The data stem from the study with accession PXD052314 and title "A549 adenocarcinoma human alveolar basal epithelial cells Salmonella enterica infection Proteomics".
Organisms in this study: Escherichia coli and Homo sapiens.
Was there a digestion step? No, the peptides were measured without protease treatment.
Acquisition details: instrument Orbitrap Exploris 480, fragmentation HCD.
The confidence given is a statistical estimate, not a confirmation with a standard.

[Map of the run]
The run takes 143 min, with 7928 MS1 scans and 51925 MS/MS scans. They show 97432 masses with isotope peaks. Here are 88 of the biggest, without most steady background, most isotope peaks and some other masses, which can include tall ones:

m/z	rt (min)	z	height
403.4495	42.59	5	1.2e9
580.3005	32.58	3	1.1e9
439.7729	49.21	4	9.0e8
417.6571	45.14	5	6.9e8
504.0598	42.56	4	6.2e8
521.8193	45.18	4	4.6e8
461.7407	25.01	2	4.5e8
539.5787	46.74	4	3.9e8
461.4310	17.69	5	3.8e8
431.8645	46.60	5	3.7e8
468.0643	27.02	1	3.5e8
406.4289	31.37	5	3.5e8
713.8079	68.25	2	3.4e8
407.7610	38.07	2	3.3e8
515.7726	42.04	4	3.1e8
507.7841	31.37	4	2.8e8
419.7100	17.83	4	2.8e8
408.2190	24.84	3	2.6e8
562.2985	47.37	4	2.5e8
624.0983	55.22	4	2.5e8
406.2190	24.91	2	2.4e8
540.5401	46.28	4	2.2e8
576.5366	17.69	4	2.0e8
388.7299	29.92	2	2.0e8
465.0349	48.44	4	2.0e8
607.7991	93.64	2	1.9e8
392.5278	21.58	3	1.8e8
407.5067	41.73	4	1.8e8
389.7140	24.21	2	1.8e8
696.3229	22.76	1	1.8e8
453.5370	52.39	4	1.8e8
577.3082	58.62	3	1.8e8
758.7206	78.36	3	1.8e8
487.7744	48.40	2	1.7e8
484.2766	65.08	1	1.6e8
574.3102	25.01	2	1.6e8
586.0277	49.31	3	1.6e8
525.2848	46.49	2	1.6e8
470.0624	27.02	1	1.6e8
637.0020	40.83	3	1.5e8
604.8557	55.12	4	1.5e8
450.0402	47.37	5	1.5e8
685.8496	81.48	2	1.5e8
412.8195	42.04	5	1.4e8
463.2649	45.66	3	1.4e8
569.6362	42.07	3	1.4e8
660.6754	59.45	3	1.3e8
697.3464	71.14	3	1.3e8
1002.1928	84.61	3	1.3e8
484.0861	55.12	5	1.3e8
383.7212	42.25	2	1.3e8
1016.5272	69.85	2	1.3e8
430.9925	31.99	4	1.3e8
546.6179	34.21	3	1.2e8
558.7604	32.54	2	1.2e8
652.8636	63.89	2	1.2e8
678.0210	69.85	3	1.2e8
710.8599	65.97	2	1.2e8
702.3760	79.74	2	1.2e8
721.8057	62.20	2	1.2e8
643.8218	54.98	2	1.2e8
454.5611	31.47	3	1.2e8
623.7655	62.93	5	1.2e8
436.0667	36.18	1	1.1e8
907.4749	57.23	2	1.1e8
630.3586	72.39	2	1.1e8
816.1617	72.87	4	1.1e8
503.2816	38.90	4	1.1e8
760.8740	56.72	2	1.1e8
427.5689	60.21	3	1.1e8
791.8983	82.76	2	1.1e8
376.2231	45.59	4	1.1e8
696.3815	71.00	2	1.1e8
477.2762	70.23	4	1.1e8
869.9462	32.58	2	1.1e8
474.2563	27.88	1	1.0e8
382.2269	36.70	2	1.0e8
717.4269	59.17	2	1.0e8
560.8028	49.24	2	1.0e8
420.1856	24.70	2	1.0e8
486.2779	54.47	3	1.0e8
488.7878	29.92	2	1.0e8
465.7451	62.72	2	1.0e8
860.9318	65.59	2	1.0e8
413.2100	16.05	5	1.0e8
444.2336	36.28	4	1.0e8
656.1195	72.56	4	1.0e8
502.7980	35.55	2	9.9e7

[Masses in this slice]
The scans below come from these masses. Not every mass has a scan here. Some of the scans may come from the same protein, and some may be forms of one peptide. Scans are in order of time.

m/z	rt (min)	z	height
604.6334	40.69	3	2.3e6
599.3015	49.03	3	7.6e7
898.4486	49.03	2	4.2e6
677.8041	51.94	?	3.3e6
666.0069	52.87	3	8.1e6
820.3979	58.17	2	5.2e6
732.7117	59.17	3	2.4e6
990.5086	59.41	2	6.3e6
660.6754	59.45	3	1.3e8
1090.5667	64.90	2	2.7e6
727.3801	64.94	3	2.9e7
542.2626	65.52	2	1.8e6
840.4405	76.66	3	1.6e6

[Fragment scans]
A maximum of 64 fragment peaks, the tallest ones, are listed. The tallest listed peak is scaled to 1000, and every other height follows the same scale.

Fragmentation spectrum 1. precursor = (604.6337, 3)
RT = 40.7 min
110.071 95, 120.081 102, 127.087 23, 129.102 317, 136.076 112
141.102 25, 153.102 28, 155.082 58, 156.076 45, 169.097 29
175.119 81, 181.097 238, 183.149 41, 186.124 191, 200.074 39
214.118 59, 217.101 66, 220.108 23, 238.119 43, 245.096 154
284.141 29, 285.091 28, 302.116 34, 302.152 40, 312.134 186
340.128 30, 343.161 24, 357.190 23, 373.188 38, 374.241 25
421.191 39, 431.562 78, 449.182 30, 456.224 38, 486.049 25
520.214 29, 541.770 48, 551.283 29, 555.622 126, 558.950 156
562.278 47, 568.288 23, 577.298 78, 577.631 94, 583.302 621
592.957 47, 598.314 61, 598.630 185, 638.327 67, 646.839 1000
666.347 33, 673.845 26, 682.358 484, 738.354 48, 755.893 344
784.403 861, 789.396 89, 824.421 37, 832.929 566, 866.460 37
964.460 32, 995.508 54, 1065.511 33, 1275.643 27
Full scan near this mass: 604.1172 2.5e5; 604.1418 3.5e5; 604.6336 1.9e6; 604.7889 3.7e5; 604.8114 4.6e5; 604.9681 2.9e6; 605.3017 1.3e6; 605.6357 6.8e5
Candidate sequences:
1. M[Oxidation]PGFAPLTSRGSQQYR (0.99)
From: Tubulin beta chain (TUBB, P07437) (or a close relative)
What each peak is: 646.84 y11^2 | 784.40 y14^2 | 583.30 prec-CH4SO^3 | 832.93 y15^2 | 682.36 y12^2 | 755.89 y13^2 | 181.10 b2-CH4SO | 598.63 prec-H2O^3 | 245.10 b2 | 555.62 y15^3 | 136.08 immonium Y | 120.08 immonium F | 175.12 y1 | 638.33 y11-NH3^2 | 217.10 a2 | 598.31 y10^2 | 155.08 internal PG | 738.35 y6 | 541.77 y9^2 | 238.12 b3-CH4SO | 302.15 internal PGF | 421.19 a4 | 456.22 b5-CH4SO | 373.19 internal PGFA | 824.42 y15-NH3^2 | 302.12 b3 | 1065.51 y9-NH3 | 964.46 y8-NH3 | 449.18 b4 | 169.10 internal AP | 1275.64 y11-NH3 | 673.85 y12-NH3^2 | 141.10 internal AP-CO | 127.09 internal PG-CO

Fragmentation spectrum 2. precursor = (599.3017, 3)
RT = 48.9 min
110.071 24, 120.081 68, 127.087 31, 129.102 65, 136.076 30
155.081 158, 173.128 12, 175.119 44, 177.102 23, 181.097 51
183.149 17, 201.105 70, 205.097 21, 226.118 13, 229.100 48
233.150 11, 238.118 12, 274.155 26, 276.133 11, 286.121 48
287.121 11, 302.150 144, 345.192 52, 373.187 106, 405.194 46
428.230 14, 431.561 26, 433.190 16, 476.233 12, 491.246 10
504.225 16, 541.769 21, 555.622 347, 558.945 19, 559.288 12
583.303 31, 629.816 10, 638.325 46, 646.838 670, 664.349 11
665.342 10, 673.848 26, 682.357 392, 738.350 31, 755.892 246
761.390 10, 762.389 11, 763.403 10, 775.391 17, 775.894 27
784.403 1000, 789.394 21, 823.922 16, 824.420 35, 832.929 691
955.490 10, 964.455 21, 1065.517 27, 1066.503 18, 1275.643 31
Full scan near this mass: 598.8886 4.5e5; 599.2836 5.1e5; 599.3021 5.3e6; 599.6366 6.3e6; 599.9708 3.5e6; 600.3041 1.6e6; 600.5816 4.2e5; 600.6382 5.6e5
Compared with scan 1, this peptide measures about 16.00 Da lighter. Recurring here: that scan's y6, y9^2, y11^2, y12^2, y13^2, y14^2, y15^2 and y15^3. Shifted by that mass: that scan's b2 to 229.10, b3 to 286.12, b4 to 433.19.
Candidate sequences:
1. MPGFAPLTSRGSQQYR (0.99)
From: Tubulin beta chain (TUBB, P07437) (or a close relative)
What each peak is: 784.40 y14^2 | 832.93 y15^2 | 646.84 y11^2 | 682.36 y12^2 | 555.62 y15^3 | 755.89 y13^2 | 155.08 internal PG | 302.15 internal PGF | 373.19 internal PGFA | 201.11 a2 | 120.08 immonium F | 286.12 b3 | 229.10 b2 | 638.33 y11-NH3^2 | 405.19 a4 | 175.12 y1 | 824.42 y15-NH3^2 | 738.35 y6 | 1275.64 y11-NH3 | 127.09 internal PG-CO | 136.08 immonium Y | 775.89 y14-NH3^2 | 673.85 y12-NH3^2 | 177.10 internal GF-CO | 205.10 internal GF | 964.46 y8-NH3 | 541.77 y9^2 | 775.39 y14-H2O^2 | 504.23 b5 | 823.92 y15-H2O^2 | 433.19 b4 | 476.23 a5 | 276.13 internal GFA | 491.25 y8^2

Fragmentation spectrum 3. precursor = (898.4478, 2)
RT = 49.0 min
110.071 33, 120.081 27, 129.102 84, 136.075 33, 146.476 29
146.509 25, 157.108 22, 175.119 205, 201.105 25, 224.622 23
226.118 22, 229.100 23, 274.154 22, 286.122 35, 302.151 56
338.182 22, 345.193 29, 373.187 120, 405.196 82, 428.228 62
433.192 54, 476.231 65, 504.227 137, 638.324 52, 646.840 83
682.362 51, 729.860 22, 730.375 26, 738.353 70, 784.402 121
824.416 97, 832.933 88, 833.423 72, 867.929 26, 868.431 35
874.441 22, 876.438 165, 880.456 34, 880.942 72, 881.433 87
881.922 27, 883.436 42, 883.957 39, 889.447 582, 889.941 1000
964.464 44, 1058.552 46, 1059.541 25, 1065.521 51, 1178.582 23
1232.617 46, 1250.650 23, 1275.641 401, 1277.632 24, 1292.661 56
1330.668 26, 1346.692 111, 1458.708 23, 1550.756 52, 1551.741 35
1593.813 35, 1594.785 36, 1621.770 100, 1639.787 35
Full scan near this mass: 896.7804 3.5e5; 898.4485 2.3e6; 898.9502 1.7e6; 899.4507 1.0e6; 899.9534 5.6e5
Same neutral mass as scan 2, at another charge and at about the same time. Recurring here: that scan's b4, b5, y1, y6, y11^2, y12^2, y14^2 and y15^2.
Candidate sequences:
1. MPGFAPLTSRGSQQYR (0.99)
From: Tubulin beta chain (TUBB, P07437) (or a close relative)
What each peak is: 889.94 prec-NH3^2 | 889.45 prec-H2O^2 | 1275.64 y11-NH3 | 175.12 y1 | 876.44 y7-H2O | 504.23 b5 | 784.40 y14^2 | 373.19 internal PGFA | 1346.69 y12-NH3 | 1621.77 b15 | 824.42 y15-NH3^2 | 832.93 y15^2 | 646.84 y11^2 | 405.20 a4 | 738.35 y6 | 476.23 a5 | 302.15 internal PGF | 1292.66 y11 | 433.19 b4 | 1550.76 y14-NH3 | 638.32 y11-NH3^2 | 682.36 y12^2 | 1065.52 y9-NH3 | 1058.55 b10 | 964.46 y8-NH3 | 286.12 b3 | 136.08 immonium Y | 120.08 immonium F | 1330.67 b13 | 201.11 a2 | 229.10 b2 | 1178.58 y10-NH3 | 1458.71 b14 | 157.11 y1-H2O | 729.86 b14^2 | 338.18 y2

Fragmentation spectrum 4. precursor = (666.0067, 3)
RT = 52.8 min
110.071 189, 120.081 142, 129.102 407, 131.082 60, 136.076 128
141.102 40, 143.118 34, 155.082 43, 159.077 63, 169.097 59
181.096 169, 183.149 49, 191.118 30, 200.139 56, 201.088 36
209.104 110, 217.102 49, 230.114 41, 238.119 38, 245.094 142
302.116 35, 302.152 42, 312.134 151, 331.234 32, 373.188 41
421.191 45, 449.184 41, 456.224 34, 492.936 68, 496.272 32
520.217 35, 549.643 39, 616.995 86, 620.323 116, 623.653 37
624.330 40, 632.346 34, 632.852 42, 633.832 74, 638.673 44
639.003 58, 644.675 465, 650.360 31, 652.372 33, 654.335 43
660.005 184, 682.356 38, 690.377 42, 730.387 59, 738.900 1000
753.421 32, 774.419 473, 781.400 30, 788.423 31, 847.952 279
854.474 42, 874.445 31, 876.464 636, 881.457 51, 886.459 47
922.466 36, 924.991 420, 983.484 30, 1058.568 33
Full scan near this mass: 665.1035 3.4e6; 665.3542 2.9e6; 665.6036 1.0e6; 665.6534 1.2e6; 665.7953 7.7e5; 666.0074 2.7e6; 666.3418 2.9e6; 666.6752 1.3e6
Compared with scan 1, the neutral mass is about 184.12 Da heavier. Recurring here: that scan's b2, b3 and b4. Shifted by that mass, divided by the ion's charge: scan 1's y6 to 922.47 (y8 here), y9^2 to 633.83 (y11^2 here), y10^2 to 690.38 (y12^2 here), y11^2 to 738.90 (y13^2 here), y12^2 to 774.42 (y14^2 here).
Candidate sequences:
1. M[Oxidation]PGFAPLTSRGSQQYRAL (0.99)
From: Tubulin beta chain (TUBB, P07437) (or a close relative)
What each peak is: 738.90 y13^2 | 876.46 y16^2 | 774.42 y14^2 | 644.68 prec-CH4SO^3 | 924.99 y17^2 | 847.95 y15^2 | 660.01 prec-H2O^3 | 181.10 b2-CH4SO | 245.09 b2 | 120.08 immonium F | 136.08 immonium Y | 617.00 y17^3 | 633.83 y11^2 | 730.39 y13-NH3^2 | 169.10 internal AP | 217.10 a2 | 421.19 a4 | 155.08 internal PG | 302.15 internal PGF | 690.38 y12^2 | 449.18 b4 | 373.19 internal PGFA | 141.10 internal AP-CO | 238.12 b3-CH4SO | 922.47 y8 | 302.12 b3 | 520.22 b5 | 456.22 b5-CH4SO | 650.36 y5

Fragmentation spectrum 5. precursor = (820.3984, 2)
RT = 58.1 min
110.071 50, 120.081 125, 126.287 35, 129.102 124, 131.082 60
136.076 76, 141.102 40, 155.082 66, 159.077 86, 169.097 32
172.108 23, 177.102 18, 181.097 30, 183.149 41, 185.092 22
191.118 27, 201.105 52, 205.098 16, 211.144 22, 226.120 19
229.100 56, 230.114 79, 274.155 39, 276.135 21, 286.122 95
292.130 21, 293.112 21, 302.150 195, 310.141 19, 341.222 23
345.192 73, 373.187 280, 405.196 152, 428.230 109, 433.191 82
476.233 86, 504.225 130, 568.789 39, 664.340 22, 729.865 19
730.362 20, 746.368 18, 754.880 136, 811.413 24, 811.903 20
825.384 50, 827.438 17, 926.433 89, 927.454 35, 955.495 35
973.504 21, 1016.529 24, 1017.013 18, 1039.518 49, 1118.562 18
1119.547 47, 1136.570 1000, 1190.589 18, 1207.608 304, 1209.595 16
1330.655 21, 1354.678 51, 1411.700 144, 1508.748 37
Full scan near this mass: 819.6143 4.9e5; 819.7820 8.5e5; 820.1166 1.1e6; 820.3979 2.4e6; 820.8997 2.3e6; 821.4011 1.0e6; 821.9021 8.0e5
Against scan 3, the neutral mass is about 156.10 Da lighter. Recurring here: that scan's b2, b3, b4, b5, b13 and b14^2. Shifted by that mass, divided by the ion's charge: that scan's y11 to 1136.57 (y10 here), y11^2 to 568.79 (y10^2 here), y15^2 to 754.88 (y14^2 here).
Candidate sequences:
1. MPGFAPLTSRGSQQY (0.99)
From: Tubulin beta chain (TUBB, P07437) (or a close relative)
What each peak is: 1136.57 y10 | 1207.61 y11 | 373.19 internal PGFA | 302.15 internal PGF | 405.20 a4 | 1411.70 y13 | 754.88 y14^2 | 504.23 b5 | 120.08 immonium F | 286.12 b3 | 926.43 y8 | 476.23 a5 | 433.19 b4 | 136.08 immonium Y | 155.08 internal PG | 229.10 b2 | 201.11 a2 | 1354.68 y12 | 825.38 y7 | 1039.52 y9 | 1119.55 y10-NH3 | 183.15 internal PL-CO | 141.10 internal AP-CO | 568.79 y10^2 | 1508.75 y14 | 169.10 internal AP | 211.14 internal PL | 1330.66 b13 | 276.14 internal GFA | 293.11 y2-NH3 | 292.13 y2-H2O | 730.36 b14^2 13C | 729.87 b14^2 | 310.14 y2 | 177.10 internal GF-CO | 746.37 y14-NH3^2 | 1190.59 y11-NH3 | 1118.56 y10-H2O | 205.10 internal GF

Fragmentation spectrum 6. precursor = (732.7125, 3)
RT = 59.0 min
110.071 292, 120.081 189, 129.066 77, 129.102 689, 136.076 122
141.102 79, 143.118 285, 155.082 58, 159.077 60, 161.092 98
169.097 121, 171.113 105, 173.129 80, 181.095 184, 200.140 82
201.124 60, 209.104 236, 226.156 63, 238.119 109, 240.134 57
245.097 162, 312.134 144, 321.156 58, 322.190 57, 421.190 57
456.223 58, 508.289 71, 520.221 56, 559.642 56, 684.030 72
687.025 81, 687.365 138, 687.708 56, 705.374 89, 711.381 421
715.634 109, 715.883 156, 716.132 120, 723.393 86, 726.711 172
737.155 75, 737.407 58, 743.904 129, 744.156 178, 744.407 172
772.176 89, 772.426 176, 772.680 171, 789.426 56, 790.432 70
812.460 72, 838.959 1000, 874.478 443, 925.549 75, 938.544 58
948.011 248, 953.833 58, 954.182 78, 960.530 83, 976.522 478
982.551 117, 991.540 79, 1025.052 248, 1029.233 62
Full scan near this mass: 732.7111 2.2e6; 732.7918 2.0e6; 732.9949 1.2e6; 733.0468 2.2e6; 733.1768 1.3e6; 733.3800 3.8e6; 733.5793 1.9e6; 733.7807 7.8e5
Against scan 4, the neutral mass is about 200.12 Da heavier. Shared peaks include scan 4's b2 and b5. Moved by the same mass, divided by the ion's charge: scan 4's y12^2 to 790.43 (y14^2 here), y13^2 to 838.96 (y15^2 here), y14^2 to 874.48 (y16^2 here), y15^2 to 948.01 (y17^2 here), y16^2 to 976.52 (y18^2 here).
Candidate sequences:
1. M[Oxidation]PGFAPLTSRGSQQYRALTV (0.90)
From: Tubulin beta chain (TUBB, P07437) (or a close relative)
What each peak is: 838.96 y15^2 | 976.52 y18^2 | 874.48 y16^2 | 711.38 prec-CH4SO^3 | 1025.05 y19^2 | 948.01 y17^2 | 120.08 immonium F | 726.71 prec-H2O^3 | 245.10 b2 | 136.08 immonium Y | 238.12 b3-CH4SO | 960.53 y8-H2O | 790.43 y14^2 | 201.12 y2-H2O | 456.22 b5-CH4SO | 520.22 b5

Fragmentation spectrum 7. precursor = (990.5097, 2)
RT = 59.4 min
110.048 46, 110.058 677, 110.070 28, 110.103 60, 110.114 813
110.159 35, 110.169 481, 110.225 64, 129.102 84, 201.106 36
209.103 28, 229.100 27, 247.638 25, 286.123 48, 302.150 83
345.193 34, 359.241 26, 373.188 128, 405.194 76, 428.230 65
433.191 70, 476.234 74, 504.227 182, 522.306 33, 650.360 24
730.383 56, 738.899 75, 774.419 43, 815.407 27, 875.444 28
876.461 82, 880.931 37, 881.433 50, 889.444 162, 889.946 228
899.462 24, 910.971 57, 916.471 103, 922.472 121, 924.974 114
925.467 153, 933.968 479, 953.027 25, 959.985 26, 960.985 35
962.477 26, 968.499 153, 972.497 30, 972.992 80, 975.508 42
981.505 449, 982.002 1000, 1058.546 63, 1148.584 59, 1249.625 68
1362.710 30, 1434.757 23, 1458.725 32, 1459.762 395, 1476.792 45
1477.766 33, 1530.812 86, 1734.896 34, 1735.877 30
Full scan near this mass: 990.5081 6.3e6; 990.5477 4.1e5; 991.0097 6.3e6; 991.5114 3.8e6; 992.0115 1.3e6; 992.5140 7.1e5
Relative to scan 4, the neutral mass is about 15.99 Da lighter. The peaks in common include scan 4's y5, y8, y13^2, y14^2 and y16^2. Shifted by that mass: scan 4's b2 to 229.10, b3 to 286.12, b4 to 433.19, b5 to 504.23.
Candidate sequences:
1. MPGFAPLTSRGSQQYRAL (0.99)
From: Tubulin beta chain (TUBB, P07437) (or a close relative)
What each peak is: 982.00 prec-NH3^2 | 981.51 prec-H2O^2 | 1459.76 y13-NH3 | 889.95 b16^2 13C | 504.23 b5 | 889.44 b16^2 | 925.47 b17^2 13C | 373.19 internal PGFA | 922.47 y8 | 924.97 b17^2 | 916.47 y17-NH3^2 | 1530.81 y14-NH3 | 302.15 internal PGF | 876.46 y16^2 | 405.19 a4 | 738.90 y13^2 | 476.23 a5 | 433.19 b4 | 1249.63 y11-NH3 | 1058.55 b10 | 1148.58 y10-NH3 | 730.38 y13-NH3^2 | 881.43 b16-NH3^2 13C | 286.12 b3 | 1476.79 y13 | 774.42 y14^2 | 880.93 b16-NH3^2 | 201.11 a2 | 1734.90 y16-NH3 | 522.31 y4 | 1458.73 b14 | 1362.71 y12-NH3 | 815.41 b8 | 229.10 b2 | 359.24 y3 | 650.36 y5

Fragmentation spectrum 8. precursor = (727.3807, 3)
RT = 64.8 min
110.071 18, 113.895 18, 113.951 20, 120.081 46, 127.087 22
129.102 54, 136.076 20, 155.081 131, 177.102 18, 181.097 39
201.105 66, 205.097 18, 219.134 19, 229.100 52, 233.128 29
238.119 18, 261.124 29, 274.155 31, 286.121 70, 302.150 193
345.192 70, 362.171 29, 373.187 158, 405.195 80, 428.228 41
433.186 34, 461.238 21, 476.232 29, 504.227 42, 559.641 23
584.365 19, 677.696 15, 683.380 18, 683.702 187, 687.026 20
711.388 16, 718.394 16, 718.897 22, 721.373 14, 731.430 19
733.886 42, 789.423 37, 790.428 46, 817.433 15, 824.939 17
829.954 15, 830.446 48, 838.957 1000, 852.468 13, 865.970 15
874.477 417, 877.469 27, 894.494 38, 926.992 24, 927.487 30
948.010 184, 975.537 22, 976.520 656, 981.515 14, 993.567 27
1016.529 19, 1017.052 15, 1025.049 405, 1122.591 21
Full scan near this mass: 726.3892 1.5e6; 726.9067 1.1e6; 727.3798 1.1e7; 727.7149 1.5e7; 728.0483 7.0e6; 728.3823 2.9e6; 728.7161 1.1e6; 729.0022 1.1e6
Against scan 6, this peptide measures about 16.00 Da lighter. Shared peaks include scan 6's y14^2, y15^2, y16^2, y17^2, y18^2 and y19^2. Shifted by that mass: scan 6's b2 to 229.10, b5 to 504.23.
Candidate sequences:
1. MPGFAPLTSRGSQQYRALTV (0.90)
From: Tubulin beta chain (TUBB, P07437) (or a close relative)
What each peak is: 838.96 y15^2 | 976.52 y18^2 | 874.48 y16^2 | 1025.05 y19^2 | 302.15 internal PGF | 683.70 y19^3 | 948.01 y17^2 | 373.19 internal PGFA | 155.08 internal PG | 405.20 a4 | 286.12 b3 | 201.11 a2 | 229.10 b2 | 830.45 y15-NH3^2 | 790.43 y14^2 | 120.08 immonium F | 504.23 b5 | 733.89 y13^2 | 433.19 b4 | 476.23 a5 | 127.09 internal PG-CO | 1122.59 y10 | 136.08 immonium Y | 1016.53 y19-NH3^2 | 219.13 y2 | 177.10 internal GF-CO | 205.10 internal GF | 829.95 y15-H2O^2 | 865.97 y16-NH3^2 | 721.37 prec-H2O^3

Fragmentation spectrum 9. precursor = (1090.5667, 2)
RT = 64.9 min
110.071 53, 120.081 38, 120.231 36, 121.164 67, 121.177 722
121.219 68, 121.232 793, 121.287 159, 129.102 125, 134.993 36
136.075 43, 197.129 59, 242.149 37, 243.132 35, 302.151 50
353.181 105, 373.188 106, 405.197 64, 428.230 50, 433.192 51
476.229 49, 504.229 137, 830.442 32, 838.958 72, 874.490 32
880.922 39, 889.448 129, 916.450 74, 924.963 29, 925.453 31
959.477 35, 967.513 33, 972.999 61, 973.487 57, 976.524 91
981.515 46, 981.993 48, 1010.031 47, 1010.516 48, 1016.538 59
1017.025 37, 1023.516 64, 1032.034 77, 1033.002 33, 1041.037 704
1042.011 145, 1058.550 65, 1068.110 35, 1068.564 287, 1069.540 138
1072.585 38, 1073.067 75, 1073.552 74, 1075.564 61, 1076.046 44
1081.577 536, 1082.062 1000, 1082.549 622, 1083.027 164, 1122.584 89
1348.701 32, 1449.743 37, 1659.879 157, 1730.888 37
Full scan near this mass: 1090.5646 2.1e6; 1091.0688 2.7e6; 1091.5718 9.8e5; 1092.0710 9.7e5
The same neutral mass as scan 8, in a different charge state and at about the same time. Shared peaks include that scan's b4, b5, y10, y15^2, y16^2 and y18^2.
Candidate sequences:
1. MPGFAPLTSRGSQQYRALTV (0.90)
From: Tubulin beta chain (TUBB, P07437) (or a close relative)
What each peak is: 1082.06 prec-NH3^2 | 1081.58 prec-H2O^2 | 1659.88 y15-NH3 | 504.23 b5 | 889.45 b16^2 | 373.19 internal PGFA | 976.52 y18^2 | 1122.58 y10 | 1032.03 b19^2 | 916.45 b17-NH3^2 | 838.96 y15^2 | 1058.55 b10 | 1023.52 b19-NH3^2 | 405.20 a4 | 973.00 b18-NH3^2 | 1016.54 y19-NH3^2 | 433.19 b4 | 302.15 internal PGF | 981.52 b18^2 | 136.08 immonium Y | 880.92 b16-NH3^2 | 120.08 immonium F | 1449.74 y13-NH3 | 967.51 y18-H2O^2 | 1348.70 y12-NH3 | 830.44 y15-NH3^2 | 874.49 y16^2 | 924.96 b17^2

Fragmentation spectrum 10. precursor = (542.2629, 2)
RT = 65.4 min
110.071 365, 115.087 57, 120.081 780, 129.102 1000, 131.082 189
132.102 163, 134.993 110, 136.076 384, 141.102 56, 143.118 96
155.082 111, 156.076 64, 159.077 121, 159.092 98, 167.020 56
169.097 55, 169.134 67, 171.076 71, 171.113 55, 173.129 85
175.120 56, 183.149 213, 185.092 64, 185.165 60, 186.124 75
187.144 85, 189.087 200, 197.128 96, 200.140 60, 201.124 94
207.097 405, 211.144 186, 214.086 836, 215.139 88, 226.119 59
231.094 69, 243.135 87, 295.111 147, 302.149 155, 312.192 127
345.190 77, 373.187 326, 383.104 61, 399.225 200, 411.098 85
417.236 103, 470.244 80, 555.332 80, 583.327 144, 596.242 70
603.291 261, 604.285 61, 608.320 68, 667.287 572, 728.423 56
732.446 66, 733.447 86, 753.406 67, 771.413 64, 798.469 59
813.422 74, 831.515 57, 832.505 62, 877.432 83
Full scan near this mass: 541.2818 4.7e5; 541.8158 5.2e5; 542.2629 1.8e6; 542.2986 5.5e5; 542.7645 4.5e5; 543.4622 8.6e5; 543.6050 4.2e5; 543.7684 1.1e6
Candidate sequences:
1. FM[Oxidation]PGFAPLTS (0.90)
From: Tubulin beta chain (TUBB, P07437) (or a close relative)
What each peak is: 120.08 immonium F | 667.29 b6 | 207.10 y2 | 373.19 internal PGFA | 603.29 b6-CH4SO | 399.23 y4-H2O | 189.09 y2-H2O | 302.15 internal PGF | 295.11 b2 | 583.33 internal PGFAPL | 312.19 internal PLT | 417.24 y4 | 877.43 b8 | 813.42 b8-CH4SO | 596.24 b5 | 771.41 y8-H2O

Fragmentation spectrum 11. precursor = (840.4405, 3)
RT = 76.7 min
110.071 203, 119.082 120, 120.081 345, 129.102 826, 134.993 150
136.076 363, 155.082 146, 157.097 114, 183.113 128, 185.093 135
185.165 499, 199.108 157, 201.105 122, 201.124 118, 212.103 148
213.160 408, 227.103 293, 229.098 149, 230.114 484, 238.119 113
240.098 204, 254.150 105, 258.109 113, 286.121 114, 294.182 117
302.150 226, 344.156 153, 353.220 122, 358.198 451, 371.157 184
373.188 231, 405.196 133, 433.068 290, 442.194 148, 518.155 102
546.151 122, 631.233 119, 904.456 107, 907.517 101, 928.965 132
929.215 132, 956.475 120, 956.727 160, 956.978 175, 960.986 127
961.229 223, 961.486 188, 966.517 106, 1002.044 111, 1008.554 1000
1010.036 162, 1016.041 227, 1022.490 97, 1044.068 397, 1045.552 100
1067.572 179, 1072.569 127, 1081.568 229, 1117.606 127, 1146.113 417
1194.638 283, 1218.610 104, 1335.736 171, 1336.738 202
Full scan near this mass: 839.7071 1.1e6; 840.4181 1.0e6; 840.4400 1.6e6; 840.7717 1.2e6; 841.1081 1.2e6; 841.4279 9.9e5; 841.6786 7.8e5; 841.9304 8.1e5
Against scan 8, this peptide measures about 339.18 Da heavier. The peaks in common include scan 8's b2 and b3. Shifted by that mass, divided by the ion's charge: scan 8's y15^2 to 1008.55 (y18^2 here), y16^2 to 1044.07 (y19^2 here), y17^2 to 1117.61 (y20^2 here), y18^2 to 1146.11 (y21^2 here), y19^2 to 1194.64 (y22^2 here).
Candidate sequences:
1. MPGFAPLTSRGSQQYRALTVPEL (0.90)
From: Tubulin beta chain (TUBB, P07437) (or a close relative)
What each peak is: 1008.55 y18^2 | 358.20 y3 | 1146.11 y21^2 | 1044.07 y19^2 | 136.08 immonium Y | 120.08 immonium F | 1194.64 y22^2 | 373.19 internal PGFA | 1081.57 b20^2 | 302.15 internal PGF | 344.16 internal SQQ | 229.10 b2 | 1072.57 b20-H2O^2 | 1117.61 y20^2 | 201.11 a2 | 286.12 b3

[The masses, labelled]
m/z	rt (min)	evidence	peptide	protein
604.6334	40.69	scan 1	M[Oxidation]PGFAPLTSRGSQQYR	TUBB (or a close relative)
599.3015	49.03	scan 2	MPGFAPLTSRGSQQYR	TUBB (or a close relative)
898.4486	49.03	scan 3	MPGFAPLTSRGSQQYR	TUBB (or a close relative)
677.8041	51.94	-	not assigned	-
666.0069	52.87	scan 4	M[Oxidation]PGFAPLTSRGSQQYRAL	TUBB (or a close relative)
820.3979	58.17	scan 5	MPGFAPLTSRGSQQY	TUBB (or a close relative)
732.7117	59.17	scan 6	M[Oxidation]PGFAPLTSRGSQQYRALTV	TUBB (or a close relative)
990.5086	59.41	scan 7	MPGFAPLTSRGSQQYRAL	TUBB (or a close relative)
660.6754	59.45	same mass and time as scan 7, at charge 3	MPGFAPLTSRGSQQYRAL	TUBB (or a close relative)
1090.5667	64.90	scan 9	MPGFAPLTSRGSQQYRALTV	TUBB (or a close relative)
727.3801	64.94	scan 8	MPGFAPLTSRGSQQYRALTV	TUBB (or a close relative)
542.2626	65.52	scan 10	FM[Oxidation]PGFAPLTS	TUBB (or a close relative)
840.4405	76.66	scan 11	MPGFAPLTSRGSQQYRALTVPEL	TUBB (or a close relative)

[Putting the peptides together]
- Scans 1, 2, 3, 4, 5, 6, 7, 8, 9, 10 and 11: 6 peptides of Tubulin beta chain (TUBB, P07437). These scans cover residues 266-289 of its 444 residues. Each could also come from a close relative.